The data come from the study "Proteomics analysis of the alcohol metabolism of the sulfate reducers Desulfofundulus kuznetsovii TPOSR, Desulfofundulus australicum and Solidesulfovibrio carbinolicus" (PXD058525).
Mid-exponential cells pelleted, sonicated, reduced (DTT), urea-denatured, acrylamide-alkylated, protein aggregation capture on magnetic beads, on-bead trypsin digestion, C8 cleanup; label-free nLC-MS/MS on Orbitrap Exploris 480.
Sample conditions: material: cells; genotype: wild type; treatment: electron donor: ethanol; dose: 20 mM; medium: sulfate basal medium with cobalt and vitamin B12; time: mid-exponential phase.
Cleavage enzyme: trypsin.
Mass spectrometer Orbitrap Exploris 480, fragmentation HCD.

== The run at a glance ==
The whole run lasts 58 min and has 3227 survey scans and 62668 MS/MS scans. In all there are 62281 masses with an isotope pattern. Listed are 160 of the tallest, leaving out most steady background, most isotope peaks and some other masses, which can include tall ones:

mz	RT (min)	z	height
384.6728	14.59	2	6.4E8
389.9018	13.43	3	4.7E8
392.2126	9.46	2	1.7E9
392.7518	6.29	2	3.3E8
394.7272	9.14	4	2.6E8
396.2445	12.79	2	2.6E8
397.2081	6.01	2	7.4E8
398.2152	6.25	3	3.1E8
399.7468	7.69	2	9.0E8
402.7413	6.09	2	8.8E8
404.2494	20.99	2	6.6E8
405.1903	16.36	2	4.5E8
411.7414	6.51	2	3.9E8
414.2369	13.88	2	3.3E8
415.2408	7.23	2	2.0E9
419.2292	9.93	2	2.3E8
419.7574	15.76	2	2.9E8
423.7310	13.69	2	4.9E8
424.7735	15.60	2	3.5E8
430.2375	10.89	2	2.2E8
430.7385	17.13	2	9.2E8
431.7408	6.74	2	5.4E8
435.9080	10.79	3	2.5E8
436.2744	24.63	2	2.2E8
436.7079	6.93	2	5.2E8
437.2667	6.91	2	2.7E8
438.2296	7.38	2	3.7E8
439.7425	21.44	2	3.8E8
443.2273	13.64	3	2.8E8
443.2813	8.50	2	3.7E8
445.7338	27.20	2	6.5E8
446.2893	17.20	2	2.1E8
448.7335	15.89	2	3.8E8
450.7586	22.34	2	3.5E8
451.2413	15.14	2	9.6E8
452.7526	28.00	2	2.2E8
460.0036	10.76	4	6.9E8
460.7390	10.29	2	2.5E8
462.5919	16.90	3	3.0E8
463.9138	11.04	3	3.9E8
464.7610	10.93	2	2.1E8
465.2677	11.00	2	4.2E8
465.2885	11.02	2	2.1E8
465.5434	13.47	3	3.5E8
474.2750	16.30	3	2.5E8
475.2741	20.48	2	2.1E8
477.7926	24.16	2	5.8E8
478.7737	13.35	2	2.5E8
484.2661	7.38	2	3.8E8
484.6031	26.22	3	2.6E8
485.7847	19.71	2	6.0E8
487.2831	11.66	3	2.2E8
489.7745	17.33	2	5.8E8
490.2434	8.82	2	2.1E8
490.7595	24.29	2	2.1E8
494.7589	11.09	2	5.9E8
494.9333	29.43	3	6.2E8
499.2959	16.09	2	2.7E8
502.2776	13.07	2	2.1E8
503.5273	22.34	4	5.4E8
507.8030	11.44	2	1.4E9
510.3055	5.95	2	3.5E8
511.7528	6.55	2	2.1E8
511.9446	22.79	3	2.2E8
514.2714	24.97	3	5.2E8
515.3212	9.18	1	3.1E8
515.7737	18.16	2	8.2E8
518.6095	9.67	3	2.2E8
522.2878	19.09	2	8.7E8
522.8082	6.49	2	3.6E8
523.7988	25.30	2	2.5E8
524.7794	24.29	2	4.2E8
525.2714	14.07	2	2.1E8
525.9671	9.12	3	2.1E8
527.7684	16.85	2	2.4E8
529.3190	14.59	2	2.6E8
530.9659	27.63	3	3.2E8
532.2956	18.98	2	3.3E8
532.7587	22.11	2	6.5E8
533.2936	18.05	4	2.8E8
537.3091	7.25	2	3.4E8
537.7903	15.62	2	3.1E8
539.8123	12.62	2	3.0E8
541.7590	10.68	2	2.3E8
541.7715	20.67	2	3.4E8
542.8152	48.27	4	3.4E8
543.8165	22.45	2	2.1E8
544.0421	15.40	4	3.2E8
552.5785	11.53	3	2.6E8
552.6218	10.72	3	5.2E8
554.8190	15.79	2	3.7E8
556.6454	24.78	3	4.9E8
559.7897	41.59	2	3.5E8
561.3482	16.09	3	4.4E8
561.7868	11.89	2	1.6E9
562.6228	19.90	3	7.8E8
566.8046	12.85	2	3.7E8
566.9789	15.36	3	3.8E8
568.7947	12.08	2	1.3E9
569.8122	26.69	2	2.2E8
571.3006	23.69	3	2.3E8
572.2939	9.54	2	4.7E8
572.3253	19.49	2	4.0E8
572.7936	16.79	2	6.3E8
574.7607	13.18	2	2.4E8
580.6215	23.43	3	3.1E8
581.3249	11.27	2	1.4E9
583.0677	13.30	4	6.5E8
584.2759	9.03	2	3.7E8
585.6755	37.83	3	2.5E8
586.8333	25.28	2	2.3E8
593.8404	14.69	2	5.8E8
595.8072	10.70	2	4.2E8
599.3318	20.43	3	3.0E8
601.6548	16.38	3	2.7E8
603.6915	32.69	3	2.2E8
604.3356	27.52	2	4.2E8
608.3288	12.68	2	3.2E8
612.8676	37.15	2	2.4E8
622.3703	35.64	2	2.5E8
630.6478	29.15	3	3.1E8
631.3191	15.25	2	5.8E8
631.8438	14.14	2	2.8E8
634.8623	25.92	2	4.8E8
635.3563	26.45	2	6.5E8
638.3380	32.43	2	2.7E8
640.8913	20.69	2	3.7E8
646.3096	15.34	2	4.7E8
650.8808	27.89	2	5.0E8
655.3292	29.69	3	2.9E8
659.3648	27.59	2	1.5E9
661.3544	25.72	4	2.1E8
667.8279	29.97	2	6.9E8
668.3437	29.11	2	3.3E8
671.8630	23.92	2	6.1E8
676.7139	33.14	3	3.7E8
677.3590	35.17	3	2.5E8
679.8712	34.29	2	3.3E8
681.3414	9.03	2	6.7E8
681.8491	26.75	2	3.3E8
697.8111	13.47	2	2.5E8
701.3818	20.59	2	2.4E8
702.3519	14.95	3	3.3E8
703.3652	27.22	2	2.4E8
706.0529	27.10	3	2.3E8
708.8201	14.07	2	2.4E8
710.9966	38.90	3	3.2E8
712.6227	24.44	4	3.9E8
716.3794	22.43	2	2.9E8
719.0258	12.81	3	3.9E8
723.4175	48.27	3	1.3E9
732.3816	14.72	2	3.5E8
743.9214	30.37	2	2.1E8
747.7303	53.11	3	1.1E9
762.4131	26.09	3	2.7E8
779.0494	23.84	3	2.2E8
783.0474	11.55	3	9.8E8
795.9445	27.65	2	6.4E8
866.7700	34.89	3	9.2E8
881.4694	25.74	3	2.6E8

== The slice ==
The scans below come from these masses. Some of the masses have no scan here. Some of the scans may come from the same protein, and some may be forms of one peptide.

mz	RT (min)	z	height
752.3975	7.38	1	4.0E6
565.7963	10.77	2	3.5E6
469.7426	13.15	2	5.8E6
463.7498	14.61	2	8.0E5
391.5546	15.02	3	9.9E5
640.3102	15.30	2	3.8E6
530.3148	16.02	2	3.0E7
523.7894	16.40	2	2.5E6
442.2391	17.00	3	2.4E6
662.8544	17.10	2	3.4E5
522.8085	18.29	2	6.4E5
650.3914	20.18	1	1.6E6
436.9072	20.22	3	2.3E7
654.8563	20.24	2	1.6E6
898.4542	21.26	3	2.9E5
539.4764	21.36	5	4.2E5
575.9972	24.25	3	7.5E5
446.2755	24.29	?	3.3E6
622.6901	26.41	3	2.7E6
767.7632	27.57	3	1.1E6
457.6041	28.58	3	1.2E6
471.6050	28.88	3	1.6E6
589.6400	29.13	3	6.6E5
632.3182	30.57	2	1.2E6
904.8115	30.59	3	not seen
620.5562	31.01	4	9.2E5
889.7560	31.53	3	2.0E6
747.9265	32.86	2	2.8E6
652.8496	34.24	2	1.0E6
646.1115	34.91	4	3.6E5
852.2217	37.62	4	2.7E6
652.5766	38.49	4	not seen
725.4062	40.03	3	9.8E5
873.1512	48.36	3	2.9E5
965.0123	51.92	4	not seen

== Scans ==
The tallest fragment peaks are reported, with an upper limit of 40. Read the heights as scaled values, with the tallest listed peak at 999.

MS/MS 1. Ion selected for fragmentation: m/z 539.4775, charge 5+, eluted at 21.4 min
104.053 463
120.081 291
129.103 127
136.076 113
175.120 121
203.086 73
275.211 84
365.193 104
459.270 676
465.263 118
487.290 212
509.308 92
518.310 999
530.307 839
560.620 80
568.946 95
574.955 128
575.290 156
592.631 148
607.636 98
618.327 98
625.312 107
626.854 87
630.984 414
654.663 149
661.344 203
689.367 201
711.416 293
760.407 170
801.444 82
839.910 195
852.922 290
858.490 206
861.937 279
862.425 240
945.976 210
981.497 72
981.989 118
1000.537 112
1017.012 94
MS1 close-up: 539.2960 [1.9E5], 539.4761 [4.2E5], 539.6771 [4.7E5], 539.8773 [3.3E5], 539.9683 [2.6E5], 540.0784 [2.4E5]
Interpretation: LNHVGVFPYHREDGTPAAAMAGQVR
ID confidence: high
Lower-ranked matches: none found
From: Ribosomal protein uS12 methylthiotransferase RimO (rimO, A0A4V0YQE2, Solidesulfovibrio carbinolicus)
Fragment matches:
mz,ion
175.120,y1
459.270,y4
530.307,y5
661.344,y6
365.193,b3
861.937,b15²⁺
574.955,b15³⁺
945.976,b17²⁺
630.984,b17³⁺
981.497,b18²⁺
654.663,b18³⁺
1017.012,b19²⁺
852.922,b15-H2O²⁺
203.086,int AM
104.053,immonium M
120.081,immonium F
136.076,immonium Y
575.290,b15³⁺ isotope

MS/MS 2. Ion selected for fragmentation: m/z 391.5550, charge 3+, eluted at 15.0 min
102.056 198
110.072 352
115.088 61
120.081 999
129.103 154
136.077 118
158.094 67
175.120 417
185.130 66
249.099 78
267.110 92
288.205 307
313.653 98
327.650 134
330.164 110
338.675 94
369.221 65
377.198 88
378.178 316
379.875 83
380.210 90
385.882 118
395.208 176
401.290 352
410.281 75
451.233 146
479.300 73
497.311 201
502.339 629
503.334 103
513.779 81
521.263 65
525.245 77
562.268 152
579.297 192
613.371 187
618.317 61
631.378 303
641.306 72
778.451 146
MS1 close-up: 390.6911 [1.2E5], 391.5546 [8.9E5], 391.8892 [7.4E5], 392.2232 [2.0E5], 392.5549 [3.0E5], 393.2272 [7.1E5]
Interpretation: KEHFETLLR
ID confidence: very high
Lower-ranked matches: none found
From: Ribosomal protein uS12 methylthiotransferase RimO (rimO, A0A4V0YQE2, Solidesulfovibrio carbinolicus)
Fragment matches:
mz,ion
175.120,y1
288.205,y2
401.290,y3
502.339,y4
631.378,y5
778.451,y6
395.208,b3
158.094,y1-NH3
613.371,y5-H2O
513.779,y8-H2O²⁺
377.198,b3-H2O
378.178,b3-NH3
525.245,b4-NH3
327.650,b5-NH3²⁺
385.882,precursor-NH3³⁺
249.099,int EH-H2O
267.110,int EH
102.056,immonium E
110.072,immonium H
120.081,immonium F
Probably mixed in: KPALSPQEFR/3 at m/z 391.56, with b4 410.281, y3 451.233, b5 497.311, y4 579.297

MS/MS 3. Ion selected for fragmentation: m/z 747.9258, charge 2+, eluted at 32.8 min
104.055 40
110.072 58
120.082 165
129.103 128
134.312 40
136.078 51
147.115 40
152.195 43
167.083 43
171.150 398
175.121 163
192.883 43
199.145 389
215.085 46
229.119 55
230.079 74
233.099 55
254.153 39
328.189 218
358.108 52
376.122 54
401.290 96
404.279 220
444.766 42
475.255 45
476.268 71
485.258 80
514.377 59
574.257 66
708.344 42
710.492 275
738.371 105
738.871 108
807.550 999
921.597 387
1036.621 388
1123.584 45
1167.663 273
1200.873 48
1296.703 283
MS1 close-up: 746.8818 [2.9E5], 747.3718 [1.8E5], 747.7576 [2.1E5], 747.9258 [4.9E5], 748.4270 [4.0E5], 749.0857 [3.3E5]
Interpretation: VVEMDNPPVILLR
ID confidence: very high
Lower-ranked matches: none found
From: Serine/threonine protein phosphatase (C3Y92_18635, A0A4P6HQS0, Solidesulfovibrio carbinolicus)
Fragment matches:
mz,ion
175.121,y1
401.290,y3
514.377,y4
710.492,y6
807.550,y7
404.279,y7²⁺
921.597,y8
1036.621,y9
1167.663,y10
1296.703,y11
199.145,b2
328.189,b3
574.257,b5
171.150,a2
229.119,int VE
230.079,int DN
358.108,int EMD-H2O
376.122,int EMD
104.055,immonium M

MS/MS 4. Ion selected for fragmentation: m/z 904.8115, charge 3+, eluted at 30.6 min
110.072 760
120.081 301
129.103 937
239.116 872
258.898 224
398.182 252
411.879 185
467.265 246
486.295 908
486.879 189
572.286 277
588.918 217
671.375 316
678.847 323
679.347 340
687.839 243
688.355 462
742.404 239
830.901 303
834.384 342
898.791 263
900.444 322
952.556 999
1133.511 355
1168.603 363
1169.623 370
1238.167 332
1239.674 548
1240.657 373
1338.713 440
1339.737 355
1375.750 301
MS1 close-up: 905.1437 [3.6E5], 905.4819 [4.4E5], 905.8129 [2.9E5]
Interpretation: HTLGYFDNANKLVADTPLAGQPLEK
ID confidence: high
Lower-ranked matches: none found
From: Superoxide dismutase (C3Y92_01980, A0A4P6HH44, Solidesulfovibrio carbinolicus)
Fragment matches:
mz,ion
486.295,y4
671.375,y6
742.404,y7
952.556,y9
1168.603,y11
1239.674,y12
1338.713,y13
239.116,b2
572.286,b5
834.384,b7
1133.511,b10
687.839,b12²⁺
129.103,y1-H2O
678.847,b12-H2O²⁺
679.347,b12-NH3²⁺
898.791,precursor-H2O³⁺
467.265,int PLAGQ
110.072,immonium H
120.081,immonium F

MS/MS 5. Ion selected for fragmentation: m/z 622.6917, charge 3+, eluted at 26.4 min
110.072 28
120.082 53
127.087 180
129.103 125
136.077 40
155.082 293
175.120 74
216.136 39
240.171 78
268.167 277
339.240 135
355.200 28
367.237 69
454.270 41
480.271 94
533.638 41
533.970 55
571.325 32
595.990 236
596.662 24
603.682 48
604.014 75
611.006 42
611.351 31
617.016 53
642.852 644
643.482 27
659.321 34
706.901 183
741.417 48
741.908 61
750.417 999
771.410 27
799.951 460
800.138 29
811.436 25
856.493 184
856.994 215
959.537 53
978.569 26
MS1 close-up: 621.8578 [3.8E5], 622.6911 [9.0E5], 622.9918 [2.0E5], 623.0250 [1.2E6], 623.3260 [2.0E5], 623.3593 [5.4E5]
Interpretation: GPLVSKPLDALVEESRR
ID confidence: very high
Lower-ranked matches: none found
From: Ribosomal protein uS12 methylthiotransferase RimO (rimO, A0A4V0YQE2, Solidesulfovibrio carbinolicus)
Fragment matches:
mz,ion
175.120,y1
959.537,y8
480.271,y8²⁺
642.852,y11²⁺
706.901,y12²⁺
750.417,y13²⁺
799.951,y14²⁺
533.638,y14³⁺
856.493,y15²⁺
603.682,y16³⁺
155.082,b2
268.167,b3
367.237,b4
454.270,b5
978.569,b10
659.321,y5-NH3
741.417,y13-H2O²⁺
741.908,y13-NH3²⁺
127.087,a2
240.171,a3
339.240,a4
617.016,precursor-NH3³⁺
216.136,int SK
533.970,y14³⁺ isotope
604.014,y16³⁺ isotope
856.994,y15²⁺ isotope

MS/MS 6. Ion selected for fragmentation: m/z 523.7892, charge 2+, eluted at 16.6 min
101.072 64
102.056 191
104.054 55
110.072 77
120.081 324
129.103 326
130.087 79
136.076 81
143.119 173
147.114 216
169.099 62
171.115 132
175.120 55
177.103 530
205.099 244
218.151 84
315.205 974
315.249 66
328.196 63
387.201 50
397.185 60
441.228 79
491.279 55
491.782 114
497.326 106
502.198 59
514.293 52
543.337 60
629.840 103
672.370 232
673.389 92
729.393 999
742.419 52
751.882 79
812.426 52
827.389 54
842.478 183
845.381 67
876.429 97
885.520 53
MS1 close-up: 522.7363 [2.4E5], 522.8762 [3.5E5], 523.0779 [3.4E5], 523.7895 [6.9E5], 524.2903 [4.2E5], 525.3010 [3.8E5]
Interpretation: GFIGGNSVPAK
ID confidence: very high
Lower-ranked matches: none found
From: SufD family Fe-S cluster assembly protein (C3Y92_11280, A0A4P6HNY0, Solidesulfovibrio carbinolicus)
Fragment matches:
mz,ion
147.114,y1
218.151,y2
315.205,y3
672.370,y7
729.393,y8
842.478,y9
205.099,b2
129.103,y1-H2O
130.087,y1-NH3
177.103,a2
143.119,int IG-CO
169.099,int PA
171.115,int IG
120.081,immonium F

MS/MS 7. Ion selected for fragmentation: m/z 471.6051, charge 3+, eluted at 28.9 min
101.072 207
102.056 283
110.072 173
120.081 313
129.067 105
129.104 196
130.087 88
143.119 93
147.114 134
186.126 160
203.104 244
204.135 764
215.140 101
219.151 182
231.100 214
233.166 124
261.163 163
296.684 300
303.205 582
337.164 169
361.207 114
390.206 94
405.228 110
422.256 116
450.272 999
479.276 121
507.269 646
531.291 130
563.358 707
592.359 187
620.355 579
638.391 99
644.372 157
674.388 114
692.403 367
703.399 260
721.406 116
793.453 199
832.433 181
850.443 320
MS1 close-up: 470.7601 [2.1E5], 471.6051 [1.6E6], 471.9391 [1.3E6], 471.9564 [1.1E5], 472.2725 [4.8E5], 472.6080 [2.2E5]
Interpretation: GAAHLGITEIFVGK
ID confidence: very high
Lower-ranked matches: none found
From: SufD family Fe-S cluster assembly protein (C3Y92_11280, A0A4P6HNY0, Solidesulfovibrio carbinolicus)
Fragment matches:
mz,ion
147.114,y1
204.135,y2
303.205,y3
450.272,y4
563.358,y5
692.403,y6
793.453,y7
129.067,b2
337.164,b4
507.269,b6
620.355,b7
721.406,b8
361.207,b8²⁺
850.443,b9
129.104,y1-H2O
130.087,y1-NH3
186.126,y2-H2O
674.388,y6-H2O
703.399,b8-H2O
832.433,b9-H2O
101.072,a2
479.276,a6
592.359,a7
203.104,int TE-CO
215.140,int IT
231.100,int TE
233.166,int IF-CO
261.163,int IF
390.206,int EIF
102.056,immonium E
110.072,immonium H
120.081,immonium F

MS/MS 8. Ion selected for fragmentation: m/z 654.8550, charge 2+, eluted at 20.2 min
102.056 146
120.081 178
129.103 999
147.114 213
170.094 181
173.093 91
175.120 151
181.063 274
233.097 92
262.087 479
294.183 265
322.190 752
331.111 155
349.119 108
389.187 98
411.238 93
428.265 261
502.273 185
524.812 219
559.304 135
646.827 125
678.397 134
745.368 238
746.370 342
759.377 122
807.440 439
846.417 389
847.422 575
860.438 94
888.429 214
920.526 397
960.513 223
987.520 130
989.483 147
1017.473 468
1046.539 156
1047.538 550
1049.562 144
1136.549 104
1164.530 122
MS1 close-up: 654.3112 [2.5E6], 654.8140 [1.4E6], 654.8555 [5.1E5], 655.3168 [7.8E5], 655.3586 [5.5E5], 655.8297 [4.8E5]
Interpretation: MEKIELKDFR
ID confidence: very high
Lower-ranked matches: none found
From: SufD family Fe-S cluster assembly protein (C3Y92_11280, A0A4P6HNY0, Solidesulfovibrio carbinolicus)
Fragment matches:
mz,ion
175.120,y1
322.190,y2
678.397,y5
807.440,y6
920.526,y7
524.812,y8²⁺
389.187,b3
502.273,b4
987.520,b8
233.097,a2
102.056,immonium E
120.081,immonium F
Probably mixed in: NM(+15.99)SLTGEMPGVR/2 at m/z 654.31, with b2 262.087, b3 349.119, y4 428.265, y5 559.304, y7 745.368, y8 846.417, y10 1046.539

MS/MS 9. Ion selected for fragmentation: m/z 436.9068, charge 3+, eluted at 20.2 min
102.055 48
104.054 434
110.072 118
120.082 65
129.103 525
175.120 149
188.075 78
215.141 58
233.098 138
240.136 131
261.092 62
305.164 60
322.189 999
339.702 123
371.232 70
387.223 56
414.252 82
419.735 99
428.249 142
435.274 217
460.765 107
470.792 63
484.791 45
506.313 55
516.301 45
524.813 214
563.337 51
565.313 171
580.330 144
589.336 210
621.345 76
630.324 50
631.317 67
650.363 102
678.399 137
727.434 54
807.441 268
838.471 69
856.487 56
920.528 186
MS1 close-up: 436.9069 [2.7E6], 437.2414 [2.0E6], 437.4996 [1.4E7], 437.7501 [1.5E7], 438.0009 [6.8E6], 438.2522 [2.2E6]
Same neutral mass as scan 8, at another charge and at about the same time. The peaks in common include scan 8's y1, y2, y5, y6, y7 and y8²⁺.
Interpretation: MEKIELKDFR
ID confidence: very high
Lower-ranked matches: none found
From: SufD family Fe-S cluster assembly protein (C3Y92_11280, A0A4P6HNY0, Solidesulfovibrio carbinolicus)
Fragment matches:
mz,ion
175.120,y1
322.189,y2
565.313,y4
678.399,y5
339.702,y5²⁺
807.441,y6
920.528,y7
460.765,y7²⁺
524.813,y8²⁺
589.336,y9²⁺
261.092,b2
631.317,b5
305.164,y2-NH3
516.301,y8-NH3²⁺
580.330,y9-H2O²⁺
233.098,a2
371.232,int EKI
102.055,immonium E
104.054,immonium M
120.082,immonium F
Probably mixed in: KKYNLAHIESGAIFR/4 at m/z 437.50, with y3 435.274, y4 506.313, y5 563.337, y6 650.363

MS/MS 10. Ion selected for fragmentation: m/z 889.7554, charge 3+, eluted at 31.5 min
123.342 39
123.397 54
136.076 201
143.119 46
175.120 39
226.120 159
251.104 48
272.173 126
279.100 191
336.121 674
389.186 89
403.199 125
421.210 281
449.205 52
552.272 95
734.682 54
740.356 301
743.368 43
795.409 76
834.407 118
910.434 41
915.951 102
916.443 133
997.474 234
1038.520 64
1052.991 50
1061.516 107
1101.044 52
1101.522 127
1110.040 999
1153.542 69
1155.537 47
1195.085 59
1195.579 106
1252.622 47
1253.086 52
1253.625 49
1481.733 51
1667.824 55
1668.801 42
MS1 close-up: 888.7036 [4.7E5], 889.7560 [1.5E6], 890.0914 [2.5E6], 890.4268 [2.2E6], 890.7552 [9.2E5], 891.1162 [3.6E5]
Interpretation: YDGLPQYYWTQVDKDKDEFTR
ID confidence: very high
Lower-ranked matches: none found
From: SufD family Fe-S cluster assembly protein (C3Y92_11280, A0A4P6HNY0, Solidesulfovibrio carbinolicus)
Fragment matches:
mz,ion
175.120,y1
552.272,y4
795.409,y6
910.434,y7
1038.520,y8
1153.542,y9
1252.622,y10
1481.733,y12
1667.824,y13
834.407,y13²⁺
915.951,y14²⁺
997.474,y15²⁺
1061.516,y16²⁺
1110.040,y17²⁺
1195.085,y19²⁺
279.100,b2
336.121,b3
449.205,b4
1052.991,y16-NH3²⁺
1101.044,y17-H2O²⁺
1101.522,y17-NH3²⁺
251.104,a2
421.210,a4
226.120,int PQ
389.186,int PQY
136.076,immonium Y
1195.579,y19²⁺ isotope
1253.625,y10 isotope

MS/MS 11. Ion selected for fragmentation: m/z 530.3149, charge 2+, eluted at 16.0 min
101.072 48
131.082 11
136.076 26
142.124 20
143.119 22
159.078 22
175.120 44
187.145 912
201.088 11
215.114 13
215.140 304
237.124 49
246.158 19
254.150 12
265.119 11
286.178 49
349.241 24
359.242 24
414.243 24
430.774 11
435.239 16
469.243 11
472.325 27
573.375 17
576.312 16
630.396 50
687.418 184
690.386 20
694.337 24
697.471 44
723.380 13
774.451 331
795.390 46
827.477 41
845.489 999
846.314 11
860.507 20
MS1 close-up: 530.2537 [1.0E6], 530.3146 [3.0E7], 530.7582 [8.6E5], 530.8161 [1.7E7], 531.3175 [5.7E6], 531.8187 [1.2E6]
Interpretation: TIASGGTIIAR
ID confidence: very high
Lower-ranked matches: none found
From: SufD family Fe-S cluster assembly protein (C3Y92_11280, A0A4P6HNY0, Solidesulfovibrio carbinolicus)
Fragment matches:
mz,ion
175.120,y1
246.158,y2
359.242,y3
472.325,y4
573.375,y5
630.396,y6
687.418,y7
774.451,y8
845.489,y9
215.140,b2
286.178,b3
827.477,y9-H2O
414.243,y9-H2O²⁺
469.243,b6-H2O
187.145,a2
131.082,int AS-CO
159.078,int AS

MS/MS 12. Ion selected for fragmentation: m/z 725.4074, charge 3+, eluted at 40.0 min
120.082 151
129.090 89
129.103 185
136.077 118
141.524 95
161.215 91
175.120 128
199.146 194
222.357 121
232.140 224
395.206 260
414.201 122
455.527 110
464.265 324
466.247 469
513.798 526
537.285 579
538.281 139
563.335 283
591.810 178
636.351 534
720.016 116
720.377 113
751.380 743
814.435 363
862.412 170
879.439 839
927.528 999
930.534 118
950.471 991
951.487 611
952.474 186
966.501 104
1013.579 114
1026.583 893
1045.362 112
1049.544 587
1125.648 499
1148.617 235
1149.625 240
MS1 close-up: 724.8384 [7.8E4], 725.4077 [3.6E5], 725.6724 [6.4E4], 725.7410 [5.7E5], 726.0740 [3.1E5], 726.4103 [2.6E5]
Interpretation: LLDKGASELVVVAQDVAAYGR
ID confidence: very high
Lower-ranked matches: none found
From: Ribosomal protein uS12 methylthiotransferase RimO (rimO, A0A4V0YQE2, Solidesulfovibrio carbinolicus)
Fragment matches:
mz,ion
175.120,y1
232.140,y2
395.206,y3
466.247,y4
537.285,y5
636.351,y6
751.380,y7
879.439,y8
950.471,y9
1049.544,y10
1148.617,y11
814.435,b8
927.528,b9
464.265,b9²⁺
1026.583,b10
513.798,b10²⁺
1125.648,b11
563.335,b11²⁺
862.412,y8-NH3
199.146,int VV
414.201,int VAQD
136.077,immonium Y
1149.625,y11 isotope

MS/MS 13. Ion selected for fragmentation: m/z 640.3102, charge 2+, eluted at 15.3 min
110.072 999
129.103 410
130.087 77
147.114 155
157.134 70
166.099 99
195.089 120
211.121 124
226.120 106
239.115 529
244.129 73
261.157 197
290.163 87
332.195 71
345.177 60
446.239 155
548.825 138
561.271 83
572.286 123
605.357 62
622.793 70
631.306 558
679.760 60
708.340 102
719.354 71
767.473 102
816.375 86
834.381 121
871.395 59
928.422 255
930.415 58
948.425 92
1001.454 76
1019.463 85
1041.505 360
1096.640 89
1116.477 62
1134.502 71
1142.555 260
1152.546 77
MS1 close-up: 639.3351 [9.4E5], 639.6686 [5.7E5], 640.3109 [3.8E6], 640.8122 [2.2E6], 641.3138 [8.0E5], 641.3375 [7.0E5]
Compared with scan 4, the neutral mass is about 1432.81 Da lighter. The peaks in common include scan 4's b2, b5 and b7.
Interpretation: HTLGYFDNANK
ID confidence: very high
Lower-ranked matches: none found
From: Superoxide dismutase (C3Y92_01980, A0A4P6HH44, Solidesulfovibrio carbinolicus)
Fragment matches:
mz,ion
147.114,y1
261.157,y2
332.195,y3
446.239,y4
561.271,y5
708.340,y6
871.395,y7
928.422,y8
1041.505,y9
1142.555,y10
239.115,b2
572.286,b5
719.354,b6
834.381,b7
948.425,b8
1019.463,b9
129.103,y1-H2O
130.087,y1-NH3
244.129,y2-NH3
816.375,b7-H2O
930.415,b8-H2O
1001.454,b9-H2O
1116.477,b10-NH3
211.121,a2
631.306,precursor-H2O²⁺
110.072,immonium H

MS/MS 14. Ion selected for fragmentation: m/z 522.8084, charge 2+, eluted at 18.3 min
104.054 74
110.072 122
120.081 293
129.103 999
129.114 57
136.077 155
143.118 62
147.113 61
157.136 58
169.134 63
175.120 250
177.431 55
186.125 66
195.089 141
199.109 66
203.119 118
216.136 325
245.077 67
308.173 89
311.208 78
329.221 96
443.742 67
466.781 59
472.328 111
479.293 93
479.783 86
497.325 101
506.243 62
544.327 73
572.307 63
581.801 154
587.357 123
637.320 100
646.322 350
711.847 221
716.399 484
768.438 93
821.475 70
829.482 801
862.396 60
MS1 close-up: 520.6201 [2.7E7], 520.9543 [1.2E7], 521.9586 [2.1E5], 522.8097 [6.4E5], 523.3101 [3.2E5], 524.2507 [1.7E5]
Interpretation: SKIEDIIAR
ID confidence: very high
Lower-ranked matches: none found
From: Uncharacterized protein (C3Y92_19170, A0A4P6HR02, Solidesulfovibrio carbinolicus)
Fragment matches:
mz,ion
175.120,y1
472.328,y4
587.357,y5
716.399,y6
829.482,y7
479.293,y8²⁺
216.136,b2
329.221,b3
199.109,b2-NH3
311.208,b3-H2O
129.114,immonium R

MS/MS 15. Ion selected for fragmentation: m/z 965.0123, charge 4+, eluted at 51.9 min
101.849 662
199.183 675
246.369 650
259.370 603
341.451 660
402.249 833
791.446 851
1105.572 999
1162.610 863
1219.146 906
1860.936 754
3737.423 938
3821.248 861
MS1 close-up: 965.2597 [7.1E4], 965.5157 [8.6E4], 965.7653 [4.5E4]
Interpretation: LLEQDEAPREKNPAVQLYDILLDSDSIEFIVGAR
ID confidence: low
Lower-ranked matches: none found
From: Serine/threonine protein phosphatase (C3Y92_18635, A0A4P6HQS0, Solidesulfovibrio carbinolicus), if the peptide is right
Fragment matches:
mz,ion
402.249,y4
791.446,y7
1105.572,b19²⁺
199.183,a2

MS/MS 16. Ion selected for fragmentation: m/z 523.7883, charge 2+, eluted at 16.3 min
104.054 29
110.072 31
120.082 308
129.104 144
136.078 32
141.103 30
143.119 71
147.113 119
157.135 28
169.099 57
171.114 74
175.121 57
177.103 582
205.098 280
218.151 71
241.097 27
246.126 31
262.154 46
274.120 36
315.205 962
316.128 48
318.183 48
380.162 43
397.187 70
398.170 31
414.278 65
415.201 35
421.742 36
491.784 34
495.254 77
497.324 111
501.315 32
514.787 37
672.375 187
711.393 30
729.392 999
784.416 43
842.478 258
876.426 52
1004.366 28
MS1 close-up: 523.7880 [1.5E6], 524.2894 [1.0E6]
The same precursor as scan 6 and at about the same time. Recurring here: that scan's b2, y1, y2, y3, y7, y8 and y9.
Interpretation: GFIGGNSVPAK
ID confidence: very high
Lower-ranked matches: none found
From: SufD family Fe-S cluster assembly protein (C3Y92_11280, A0A4P6HNY0, Solidesulfovibrio carbinolicus)
Fragment matches:
mz,ion
147.113,y1
218.151,y2
315.205,y3
414.278,y4
672.375,y7
729.392,y8
842.478,y9
421.742,y9²⁺
205.098,b2
318.183,b3
129.104,y1-H2O
177.103,a2
514.787,precursor-H2O²⁺
141.103,int PA-CO
143.119,int IG-CO
169.099,int PA
171.114,int IG
316.128,int GGNS
120.082,immonium F

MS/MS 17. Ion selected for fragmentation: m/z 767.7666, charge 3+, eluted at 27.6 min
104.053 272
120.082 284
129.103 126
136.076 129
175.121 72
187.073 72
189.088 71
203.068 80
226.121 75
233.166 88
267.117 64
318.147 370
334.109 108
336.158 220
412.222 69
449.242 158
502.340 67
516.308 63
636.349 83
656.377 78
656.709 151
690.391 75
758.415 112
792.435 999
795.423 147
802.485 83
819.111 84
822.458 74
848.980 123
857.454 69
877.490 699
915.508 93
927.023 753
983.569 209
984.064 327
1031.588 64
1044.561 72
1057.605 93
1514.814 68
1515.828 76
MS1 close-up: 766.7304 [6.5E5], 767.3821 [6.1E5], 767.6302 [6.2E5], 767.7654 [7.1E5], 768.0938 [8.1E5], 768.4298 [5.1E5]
Interpretation: STFIVGLPGEKKEHFETLLR
ID confidence: very high
Lower-ranked matches: none found
From: Ribosomal protein uS12 methylthiotransferase RimO (rimO, A0A4V0YQE2, Solidesulfovibrio carbinolicus)
Fragment matches:
mz,ion
175.121,y1
502.340,y4
915.508,y7
1044.561,y8
792.435,y13²⁺
848.980,y14²⁺
877.490,y15²⁺
927.023,y16²⁺
983.569,y17²⁺
189.088,b2
336.158,b3
449.242,b4
318.147,b3-H2O
187.073,int GE
412.222,int PGEK
120.082,immonium F
984.064,y17²⁺ isotope

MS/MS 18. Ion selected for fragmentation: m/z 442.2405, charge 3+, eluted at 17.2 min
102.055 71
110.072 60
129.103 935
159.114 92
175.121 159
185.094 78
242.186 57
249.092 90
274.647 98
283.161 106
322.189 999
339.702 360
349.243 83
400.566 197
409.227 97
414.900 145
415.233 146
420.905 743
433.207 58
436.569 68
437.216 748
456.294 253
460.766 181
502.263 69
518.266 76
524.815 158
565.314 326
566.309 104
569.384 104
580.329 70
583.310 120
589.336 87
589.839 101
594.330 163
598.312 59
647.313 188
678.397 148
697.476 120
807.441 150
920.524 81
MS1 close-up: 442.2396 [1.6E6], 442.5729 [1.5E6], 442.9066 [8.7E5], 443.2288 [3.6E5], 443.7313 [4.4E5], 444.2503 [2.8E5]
Against scan 9, the neutral mass is about 16.00 Da heavier. The peaks in common include that scan's y4, y5, y5²⁺, y6, y7, y7²⁺, y8²⁺ and y9²⁺. Shifted by that mass: that scan's b5 to 647.313.
Interpretation: M(+15.99)EKIELKDFR
ID confidence: very high
Lower-ranked matches: none found
From: SufD family Fe-S cluster assembly protein (C3Y92_11280, A0A4P6HNY0, Solidesulfovibrio carbinolicus)
Fragment matches:
mz,ion
175.121,y1
322.189,y2
437.216,y3
565.314,y4
283.161,y4²⁺
678.397,y5
339.702,y5²⁺
807.441,y6
920.524,y7
460.766,y7²⁺
524.815,y8²⁺
589.336,y9²⁺
518.266,b4
647.313,b5
502.263,b8²⁺
274.647,y4-NH3²⁺
580.329,y9-H2O²⁺
583.310,b5-CH4SO
249.092,a2
420.905,precursor-CH4SO³⁺
242.186,int KI
102.055,immonium E
589.839,y9²⁺ isotope

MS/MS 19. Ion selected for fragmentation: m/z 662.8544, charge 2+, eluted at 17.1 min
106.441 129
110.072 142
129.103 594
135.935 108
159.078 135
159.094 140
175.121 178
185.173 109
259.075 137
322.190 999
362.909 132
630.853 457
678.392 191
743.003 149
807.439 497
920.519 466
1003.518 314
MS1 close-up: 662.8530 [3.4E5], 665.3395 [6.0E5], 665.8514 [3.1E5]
Same neutral mass as scan 18, in a different charge state and at about the same time. The peaks in common include that scan's y1, y2, y5, y6 and y7.
Interpretation: M(+15.99)EKIELKDFR
ID confidence: very high
Lower-ranked matches: none found
From: SufD family Fe-S cluster assembly protein (C3Y92_11280, A0A4P6HNY0, Solidesulfovibrio carbinolicus)
Fragment matches:
mz,ion
175.121,y1
322.190,y2
678.392,y5
807.439,y6
920.519,y7
1003.518,b8
259.075,b2-H2O
630.853,precursor-CH4SO²⁺

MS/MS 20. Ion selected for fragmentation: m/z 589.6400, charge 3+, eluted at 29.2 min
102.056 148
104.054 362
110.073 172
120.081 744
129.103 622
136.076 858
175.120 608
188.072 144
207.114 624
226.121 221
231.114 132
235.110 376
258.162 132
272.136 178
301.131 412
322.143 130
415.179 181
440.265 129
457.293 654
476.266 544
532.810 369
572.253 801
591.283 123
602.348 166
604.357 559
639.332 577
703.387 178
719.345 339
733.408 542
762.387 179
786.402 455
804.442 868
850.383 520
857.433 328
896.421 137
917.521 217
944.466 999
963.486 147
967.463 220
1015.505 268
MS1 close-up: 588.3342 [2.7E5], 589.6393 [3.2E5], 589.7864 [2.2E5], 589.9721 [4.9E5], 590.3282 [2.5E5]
Interpretation: DKEFAQMLAEFPGRK
ID confidence: very high
Lower-ranked matches: none found
From: Serine/threonine protein phosphatase (C3Y92_18635, A0A4P6HQS0, Solidesulfovibrio carbinolicus)
Fragment matches:
mz,ion
457.293,y4
604.357,y5
733.408,y6
804.442,y7
917.521,y8
762.387,y13²⁺
591.283,b5
719.345,b6
850.383,b7
963.486,b8
129.103,y1-H2O
440.265,y4-NH3
226.121,b2-H2O
102.056,immonium E
104.054,immonium M
120.081,immonium F
Probably mixed in: YASAFYGPFR/2 at m/z 589.79, with y1 175.120, b2 235.110, b3 322.143, y4 476.266, y5 639.332, y6 786.402, y7 857.433, y8 944.466, y9 1015.505

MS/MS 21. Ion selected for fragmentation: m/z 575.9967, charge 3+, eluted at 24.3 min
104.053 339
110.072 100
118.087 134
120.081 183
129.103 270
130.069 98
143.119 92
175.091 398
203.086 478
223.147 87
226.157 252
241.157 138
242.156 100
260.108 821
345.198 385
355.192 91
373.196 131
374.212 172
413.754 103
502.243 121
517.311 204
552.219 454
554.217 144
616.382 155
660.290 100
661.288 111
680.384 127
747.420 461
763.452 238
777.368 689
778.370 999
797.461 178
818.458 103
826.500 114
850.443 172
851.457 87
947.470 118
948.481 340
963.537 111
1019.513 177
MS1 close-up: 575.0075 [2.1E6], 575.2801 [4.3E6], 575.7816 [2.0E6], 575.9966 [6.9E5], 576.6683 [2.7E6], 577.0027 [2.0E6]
Compared with scan 7, this peptide measures about 313.17 Da heavier. The peaks in common include scan 7's b9. Shifted by that mass: scan 7's y2 to 517.311 (y5 here), y3 to 616.382 (y6 here), y4 to 763.452 (y7 here).
Interpretation: GAAHLGITEIFVGKNAK
ID confidence: high
Lower-ranked matches: none found
From: SufD family Fe-S cluster assembly protein (C3Y92_11280, A0A4P6HNY0, Solidesulfovibrio carbinolicus)
Fragment matches:
mz,ion
517.311,y5
616.382,y6
763.452,y7
850.443,b9
963.537,b10
129.103,y1-H2O
110.072,immonium H
120.081,immonium F

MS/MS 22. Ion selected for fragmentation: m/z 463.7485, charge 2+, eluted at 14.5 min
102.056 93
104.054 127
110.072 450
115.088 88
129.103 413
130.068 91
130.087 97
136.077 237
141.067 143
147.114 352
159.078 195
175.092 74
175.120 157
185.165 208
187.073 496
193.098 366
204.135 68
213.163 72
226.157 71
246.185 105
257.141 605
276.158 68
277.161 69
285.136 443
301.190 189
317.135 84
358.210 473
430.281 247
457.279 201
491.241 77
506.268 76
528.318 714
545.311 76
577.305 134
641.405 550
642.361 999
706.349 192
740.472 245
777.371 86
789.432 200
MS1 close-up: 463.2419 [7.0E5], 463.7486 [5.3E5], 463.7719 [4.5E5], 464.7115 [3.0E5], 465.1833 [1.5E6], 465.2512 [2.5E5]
Interpretation: HFPDAALR
ID confidence: very high
Lower-ranked matches: none found
From: Ribosomal protein uS12 methylthiotransferase RimO (rimO, A0A4V0YQE2, Solidesulfovibrio carbinolicus)
Fragment matches:
mz,ion
175.120,y1
430.281,y4
545.311,y5
642.361,y6
789.432,y7
285.136,b2
257.141,a2
110.072,immonium H
Probably mixed in: GEVIAVGPGK/2 at m/z 463.77, with y1 147.114, b2 187.073, y2 204.135, y3 301.190, y4 358.210, y5 457.279, y6 528.318, y7 641.405, y8 740.472

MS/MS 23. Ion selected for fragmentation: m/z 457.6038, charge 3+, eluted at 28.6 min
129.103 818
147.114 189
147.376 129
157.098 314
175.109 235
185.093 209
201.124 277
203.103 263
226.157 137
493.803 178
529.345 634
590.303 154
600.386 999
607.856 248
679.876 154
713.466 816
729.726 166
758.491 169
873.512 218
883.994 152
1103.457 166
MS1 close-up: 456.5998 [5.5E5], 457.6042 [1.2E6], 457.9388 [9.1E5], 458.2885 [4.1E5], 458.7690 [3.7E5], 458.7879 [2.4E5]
Interpretation: GVEVLDIKDALAK
ID confidence: high
Lower-ranked matches: none found
From: SufD family Fe-S cluster assembly protein (C3Y92_11280, A0A4P6HNY0, Solidesulfovibrio carbinolicus)
Fragment matches:
mz,ion
147.114,y1
758.491,y7
873.512,y8
493.803,y9²⁺
607.856,y11²⁺
157.098,b2
201.124,y2-NH3
129.103,a2

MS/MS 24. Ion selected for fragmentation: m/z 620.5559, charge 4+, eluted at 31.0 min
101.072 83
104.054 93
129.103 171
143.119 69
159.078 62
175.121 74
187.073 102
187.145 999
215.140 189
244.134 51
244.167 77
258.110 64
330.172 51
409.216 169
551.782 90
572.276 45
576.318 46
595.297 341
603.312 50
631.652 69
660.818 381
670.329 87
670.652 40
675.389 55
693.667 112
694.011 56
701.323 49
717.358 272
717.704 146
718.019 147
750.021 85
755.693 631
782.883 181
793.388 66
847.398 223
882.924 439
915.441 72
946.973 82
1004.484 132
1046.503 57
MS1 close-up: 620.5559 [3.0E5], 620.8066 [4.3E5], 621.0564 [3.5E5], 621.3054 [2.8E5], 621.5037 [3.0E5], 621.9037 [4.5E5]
Interpretation: TLDAADKAEMLMSGIDVEERER
ID confidence: very high
Lower-ranked matches: none found
From: SufD family Fe-S cluster assembly protein (C3Y92_11280, A0A4P6HNY0, Solidesulfovibrio carbinolicus)
Fragment matches:
mz,ion
175.121,y1
409.216,y6²⁺
551.782,y9²⁺
595.297,y10²⁺
660.818,y11²⁺
717.358,y12²⁺
782.883,y13²⁺
847.398,y14²⁺
882.924,y15²⁺
946.973,y16²⁺
631.652,y16³⁺
1004.484,y17²⁺
693.667,y18³⁺
755.693,y20³⁺
793.388,y21³⁺
215.140,b2
330.172,b3
915.441,b9
1046.503,b10
572.276,y4-NH3
701.323,y5-NH3
187.145,a2
159.078,int DA-CO
187.073,int DA
258.110,int DAA
104.054,immonium M

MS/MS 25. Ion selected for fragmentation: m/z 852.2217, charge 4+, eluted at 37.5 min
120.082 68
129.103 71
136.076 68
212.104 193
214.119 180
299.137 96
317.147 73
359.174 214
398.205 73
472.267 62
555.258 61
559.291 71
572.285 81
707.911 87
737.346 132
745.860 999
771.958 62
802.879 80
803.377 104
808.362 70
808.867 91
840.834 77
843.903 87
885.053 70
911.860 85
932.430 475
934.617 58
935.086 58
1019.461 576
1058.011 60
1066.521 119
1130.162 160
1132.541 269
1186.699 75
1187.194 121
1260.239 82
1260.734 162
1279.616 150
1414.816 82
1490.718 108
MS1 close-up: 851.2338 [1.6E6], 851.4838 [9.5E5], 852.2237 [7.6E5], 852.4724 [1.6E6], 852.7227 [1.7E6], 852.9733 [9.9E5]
Interpretation: TGGTVEEGGVFINNYVLLKPVKDLQSYPVIR
ID confidence: low
Lower-ranked matches: none found
From: SufD family Fe-S cluster assembly protein (C3Y92_11280, A0A4P6HNY0, Solidesulfovibrio carbinolicus), if the peptide is right
Fragment matches:
mz,ion
1414.816,y12
707.911,y12²⁺
472.267,y12³⁺
771.958,y13²⁺
885.053,y15²⁺
1130.162,y19²⁺
1186.699,y20²⁺
1260.239,y21²⁺
317.147,b4
299.137,b4-H2O
398.205,b5-H2O
120.082,immonium F
136.076,immonium Y
1187.194,y20²⁺ isotope
1260.734,y21²⁺ isotope

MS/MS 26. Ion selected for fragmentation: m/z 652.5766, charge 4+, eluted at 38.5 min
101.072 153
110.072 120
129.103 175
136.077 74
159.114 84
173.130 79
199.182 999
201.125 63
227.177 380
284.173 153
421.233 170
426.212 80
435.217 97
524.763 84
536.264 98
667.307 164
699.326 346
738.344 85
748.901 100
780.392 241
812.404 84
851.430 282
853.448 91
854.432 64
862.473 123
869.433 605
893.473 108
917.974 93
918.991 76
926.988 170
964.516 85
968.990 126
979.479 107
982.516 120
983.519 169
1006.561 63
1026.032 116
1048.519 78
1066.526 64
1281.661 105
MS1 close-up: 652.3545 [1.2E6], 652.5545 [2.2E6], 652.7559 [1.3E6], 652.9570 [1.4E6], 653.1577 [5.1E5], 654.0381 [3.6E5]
Interpretation: unidentified

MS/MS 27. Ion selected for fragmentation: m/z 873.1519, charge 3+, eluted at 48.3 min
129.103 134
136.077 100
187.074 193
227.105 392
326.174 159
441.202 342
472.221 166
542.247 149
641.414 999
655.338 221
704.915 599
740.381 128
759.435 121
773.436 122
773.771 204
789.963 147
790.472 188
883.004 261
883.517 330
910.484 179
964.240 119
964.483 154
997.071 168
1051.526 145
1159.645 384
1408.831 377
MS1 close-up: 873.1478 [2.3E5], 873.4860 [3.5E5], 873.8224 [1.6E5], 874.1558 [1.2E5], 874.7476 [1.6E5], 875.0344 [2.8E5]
Interpretation: EGLPEVDIWGLPSELDLIPGRLAK
ID confidence: high
Lower-ranked matches: none found
From: Ribosomal protein uS12 methylthiotransferase RimO (rimO, A0A4V0YQE2, Solidesulfovibrio carbinolicus)
Fragment matches:
mz,ion
641.414,y6
1408.831,y13
704.915,y13²⁺
789.963,y15²⁺
883.004,y16²⁺
997.071,y18²⁺
1159.645,y21²⁺
773.436,y21³⁺
187.074,b2
129.103,y1-H2O
227.105,int PE
326.174,int PEV
441.202,int PEVD
472.221,int DIWG
542.247,int PSELD
655.338,int PSELDL
773.771,y21³⁺ isotope

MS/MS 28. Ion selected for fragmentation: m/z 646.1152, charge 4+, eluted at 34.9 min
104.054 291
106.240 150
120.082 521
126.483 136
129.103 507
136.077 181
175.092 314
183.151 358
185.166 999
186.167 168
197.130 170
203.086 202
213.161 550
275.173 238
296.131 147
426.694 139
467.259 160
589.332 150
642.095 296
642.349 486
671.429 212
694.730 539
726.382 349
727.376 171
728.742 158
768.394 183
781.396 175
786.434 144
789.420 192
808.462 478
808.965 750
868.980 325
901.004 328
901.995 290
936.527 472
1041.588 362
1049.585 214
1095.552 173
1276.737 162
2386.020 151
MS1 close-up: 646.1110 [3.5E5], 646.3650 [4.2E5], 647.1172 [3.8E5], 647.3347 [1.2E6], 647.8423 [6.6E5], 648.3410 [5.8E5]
Interpretation: LVADTPLAGQPLEKVFLEAAKDQK
ID confidence: high
Lower-ranked matches: none found
From: Superoxide dismutase (C3Y92_01980, A0A4P6HH44, Solidesulfovibrio carbinolicus)
Fragment matches:
mz,ion
275.173,y2
589.332,y5
789.420,y7
1276.737,y11
808.462,y14²⁺
901.004,y16²⁺
936.527,y17²⁺
1041.588,y19²⁺
694.730,y19³⁺
213.161,b2
129.103,y1-H2O
185.166,a2
120.082,immonium F
186.167,a2 isotope
808.965,y14²⁺ isotope

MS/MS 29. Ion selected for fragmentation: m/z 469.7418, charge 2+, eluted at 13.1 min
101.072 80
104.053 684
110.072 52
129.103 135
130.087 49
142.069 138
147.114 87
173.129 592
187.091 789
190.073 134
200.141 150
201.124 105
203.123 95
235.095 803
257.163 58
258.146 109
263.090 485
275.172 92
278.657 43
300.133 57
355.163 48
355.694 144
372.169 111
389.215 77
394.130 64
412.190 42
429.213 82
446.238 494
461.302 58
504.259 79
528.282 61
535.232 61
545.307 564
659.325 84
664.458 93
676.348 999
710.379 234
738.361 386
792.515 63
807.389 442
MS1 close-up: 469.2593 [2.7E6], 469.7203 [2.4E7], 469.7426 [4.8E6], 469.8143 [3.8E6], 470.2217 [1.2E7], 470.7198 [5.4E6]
Interpretation: TVSFHYGK
ID confidence: high
Lower-ranked matches: none found
From: Superoxide dismutase (C3Y92_01980, A0A4P6HH44, Solidesulfovibrio carbinolicus)
Fragment matches:
mz,ion
147.114,y1
504.259,y4
738.361,y6
201.124,b2
129.103,y1-H2O
130.087,y1-NH3
173.129,a2
110.072,immonium H
Probably mixed in: MMMVGNQK/2 at m/z 469.72, with b2 263.090, y2 275.172, y3 389.215, b3 394.130, y4 446.238, y5 545.307, y6 676.348, y7 807.389

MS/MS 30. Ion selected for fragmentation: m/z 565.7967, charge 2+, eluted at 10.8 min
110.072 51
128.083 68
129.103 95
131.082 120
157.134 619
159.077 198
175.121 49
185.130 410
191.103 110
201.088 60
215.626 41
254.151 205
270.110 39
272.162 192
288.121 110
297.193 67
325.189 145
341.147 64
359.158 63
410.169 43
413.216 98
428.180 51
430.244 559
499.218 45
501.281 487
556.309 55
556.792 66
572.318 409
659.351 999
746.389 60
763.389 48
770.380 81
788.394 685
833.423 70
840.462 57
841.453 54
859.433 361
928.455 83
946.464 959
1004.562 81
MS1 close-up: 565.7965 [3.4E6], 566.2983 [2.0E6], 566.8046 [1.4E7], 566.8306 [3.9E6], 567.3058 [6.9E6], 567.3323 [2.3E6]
Interpretation: ALSAESAAPTGR
ID confidence: very high
Lower-ranked matches: none found
From: Ribosomal protein uS12 methylthiotransferase RimO (rimO, A0A4V0YQE2, Solidesulfovibrio carbinolicus)
Fragment matches:
mz,ion
175.121,y1
430.244,y4
501.281,y5
572.318,y6
659.351,y7
788.394,y8
859.433,y9
946.464,y10
185.130,b2
272.162,b3
413.216,y4-NH3
770.380,y8-H2O
928.455,y10-H2O
254.151,b3-H2O
325.189,b4-H2O
157.134,a2
556.792,precursor-H2O²⁺
131.082,int SA-CO
159.077,int SA
201.088,int AE
270.110,int SAE-H2O
288.121,int SAE
359.158,int AESA

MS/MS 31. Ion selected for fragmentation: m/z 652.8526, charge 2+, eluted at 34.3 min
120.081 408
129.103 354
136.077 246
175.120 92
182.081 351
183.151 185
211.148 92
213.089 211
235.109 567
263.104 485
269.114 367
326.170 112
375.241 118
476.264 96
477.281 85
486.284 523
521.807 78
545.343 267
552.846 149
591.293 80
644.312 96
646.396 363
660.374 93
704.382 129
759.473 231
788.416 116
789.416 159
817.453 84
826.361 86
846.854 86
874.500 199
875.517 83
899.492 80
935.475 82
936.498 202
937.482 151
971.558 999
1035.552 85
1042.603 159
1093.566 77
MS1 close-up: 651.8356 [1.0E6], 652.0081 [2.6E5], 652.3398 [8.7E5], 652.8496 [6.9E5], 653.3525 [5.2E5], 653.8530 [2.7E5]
Interpretation: DFAPDLTGISLR
ID confidence: very high
Lower-ranked matches: none found
From: B12-binding domain-containing radical SAM protein (C3Y92_18875, A0A4P6I565, Solidesulfovibrio carbinolicus)
Fragment matches:
mz,ion
175.120,y1
375.241,y3
545.343,y5
646.396,y6
759.473,y7
874.500,y8
971.558,y9
486.284,y9²⁺
1042.603,y10
521.807,y10²⁺
263.104,b2
477.281,y9-H2O²⁺
235.109,a2
213.089,int PD
120.081,immonium F

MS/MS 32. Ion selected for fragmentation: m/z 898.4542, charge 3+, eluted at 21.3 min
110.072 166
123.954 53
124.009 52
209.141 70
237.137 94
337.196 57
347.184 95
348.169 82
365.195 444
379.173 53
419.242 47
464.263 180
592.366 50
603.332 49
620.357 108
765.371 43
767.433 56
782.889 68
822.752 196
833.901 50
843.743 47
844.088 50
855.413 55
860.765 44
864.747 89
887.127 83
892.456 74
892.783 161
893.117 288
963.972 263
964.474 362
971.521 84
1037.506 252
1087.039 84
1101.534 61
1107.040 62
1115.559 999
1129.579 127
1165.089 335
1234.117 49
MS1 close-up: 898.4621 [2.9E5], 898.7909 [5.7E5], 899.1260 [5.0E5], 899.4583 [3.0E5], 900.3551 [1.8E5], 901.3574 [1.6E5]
Interpretation: LNHVGVFPYHREDGTPAAAMAGQVR
ID confidence: high
Lower-ranked matches: none found
From: Ribosomal protein uS12 methylthiotransferase RimO (rimO, A0A4V0YQE2, Solidesulfovibrio carbinolicus)
Fragment matches:
mz,ion
971.521,y10
1129.579,y12
765.371,y15²⁺
833.901,y16²⁺
963.972,y18²⁺
1037.506,y19²⁺
1087.039,y20²⁺
1115.559,y21²⁺
1165.089,y22²⁺
822.752,y23³⁺
860.765,y24³⁺
365.195,b3
464.263,b4
620.357,b6
767.433,b7
782.889,b13²⁺
1107.040,y21-NH3²⁺
347.184,b3-H2O
348.169,b3-NH3
603.332,b6-NH3
337.196,a3
892.456,precursor-H2O³⁺
892.783,precursor-NH3³⁺
209.141,int HV-CO
237.137,int HV
110.072,immonium H
893.117,precursor-NH3³⁺ isotope
964.474,y18²⁺ isotope

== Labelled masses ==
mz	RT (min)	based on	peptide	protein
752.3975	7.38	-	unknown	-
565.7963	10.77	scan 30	ALSAESAAPTGR	rimO
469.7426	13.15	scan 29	TVSFHYGK	Superoxide dismutase (A0A4P6HH44)
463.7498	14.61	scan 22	HFPDAALR	rimO
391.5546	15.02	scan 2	KEHFETLLR	rimO
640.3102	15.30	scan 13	HTLGYFDNANK	Superoxide dismutase (A0A4P6HH44)
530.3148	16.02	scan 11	TIASGGTIIAR	SufD family Fe-S cluster assembly protein (A0A4P6HNY0)
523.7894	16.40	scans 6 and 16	GFIGGNSVPAK	SufD family Fe-S cluster assembly protein (A0A4P6HNY0)
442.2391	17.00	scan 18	M(+15.99)EKIELKDFR	SufD family Fe-S cluster assembly protein (A0A4P6HNY0)
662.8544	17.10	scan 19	M(+15.99)EKIELKDFR	SufD family Fe-S cluster assembly protein (A0A4P6HNY0)
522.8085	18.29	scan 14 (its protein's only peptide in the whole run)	SKIEDIIAR	Uncharacterized protein (A0A4P6HR02) (rests on one peptide)
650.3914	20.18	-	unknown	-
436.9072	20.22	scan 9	MEKIELKDFR	SufD family Fe-S cluster assembly protein (A0A4P6HNY0)
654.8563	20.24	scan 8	MEKIELKDFR	SufD family Fe-S cluster assembly protein (A0A4P6HNY0)
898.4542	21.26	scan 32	LNHVGVFPYHREDGTPAAAMAGQVR	rimO
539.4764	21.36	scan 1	LNHVGVFPYHREDGTPAAAMAGQVR	rimO
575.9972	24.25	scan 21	GAAHLGITEIFVGKNAK	SufD family Fe-S cluster assembly protein (A0A4P6HNY0)
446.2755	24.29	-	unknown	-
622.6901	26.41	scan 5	GPLVSKPLDALVEESRR	rimO
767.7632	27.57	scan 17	STFIVGLPGEKKEHFETLLR	rimO
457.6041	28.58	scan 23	GVEVLDIKDALAK	SufD family Fe-S cluster assembly protein (A0A4P6HNY0)
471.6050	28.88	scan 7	GAAHLGITEIFVGK	SufD family Fe-S cluster assembly protein (A0A4P6HNY0)
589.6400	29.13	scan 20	DKEFAQMLAEFPGRK	Serine/threonine protein phosphatase (A0A4P6HQS0)
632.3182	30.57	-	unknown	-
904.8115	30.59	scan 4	HTLGYFDNANKLVADTPLAGQPLEK	Superoxide dismutase (A0A4P6HH44)
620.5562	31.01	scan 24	TLDAADKAEMLMSGIDVEERER	SufD family Fe-S cluster assembly protein (A0A4P6HNY0)
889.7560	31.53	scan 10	YDGLPQYYWTQVDKDKDEFTR	SufD family Fe-S cluster assembly protein (A0A4P6HNY0)
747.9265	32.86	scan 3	VVEMDNPPVILLR	Serine/threonine protein phosphatase (A0A4P6HQS0)
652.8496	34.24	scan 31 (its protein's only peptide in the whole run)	DFAPDLTGISLR	B12-binding domain-containing radical SAM protein (A0A4P6I565) (rests on one peptide)
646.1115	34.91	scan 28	LVADTPLAGQPLEKVFLEAAKDQK	Superoxide dismutase (A0A4P6HH44)
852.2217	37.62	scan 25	TGGTVEEGGVFINNYVLLKPVKDLQSYPVIR (uncertain)	SufD family Fe-S cluster assembly protein (A0A4P6HNY0), if the peptide is right
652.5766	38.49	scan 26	unknown	-
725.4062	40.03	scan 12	LLDKGASELVVVAQDVAAYGR	rimO
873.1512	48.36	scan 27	EGLPEVDIWGLPSELDLIPGRLAK	rimO
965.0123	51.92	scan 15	LLEQDEAPREKNPAVQLYDILLDSDSIEFIVGAR (uncertain)	Serine/threonine protein phosphatase (A0A4P6HQS0), if the peptide is right

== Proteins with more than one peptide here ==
- Scans 1, 2, 5, 12, 17, 22, 27, 30 and 32: 8 peptides of Ribosomal protein uS12 methylthiotransferase RimO (rimO, A0A4V0YQE2, Solidesulfovibrio carbinolicus). These scans cover residues 95-130, 161-198, 284-311 and 318-342 of its 432 residues.
- Scans 3 and 20: 2 peptides of Serine/threonine protein phosphatase (C3Y92_18635, A0A4P6HQS0, Solidesulfovibrio carbinolicus). These scans cover residues 109-121 and 248-262 of its 392 residues. Scan 15 may belong here too.
- Scans 4, 13, 28 and 29: 4 peptides of Superoxide dismutase (C3Y92_01980, A0A4P6HH44, Solidesulfovibrio carbinolicus). These scans cover residues 59-101 of its 233 residues.
- Scans 6, 7, 8, 9, 10, 11, 16, 18, 19, 21, 23 and 24: 8 peptides of SufD family Fe-S cluster assembly protein (C3Y92_11280, A0A4P6HNY0, Solidesulfovibrio carbinolicus). These scans cover residues 1-10, 24-45, 65-98, 163-179 and 271-292 of its 385 residues. Scan 25 may belong here too.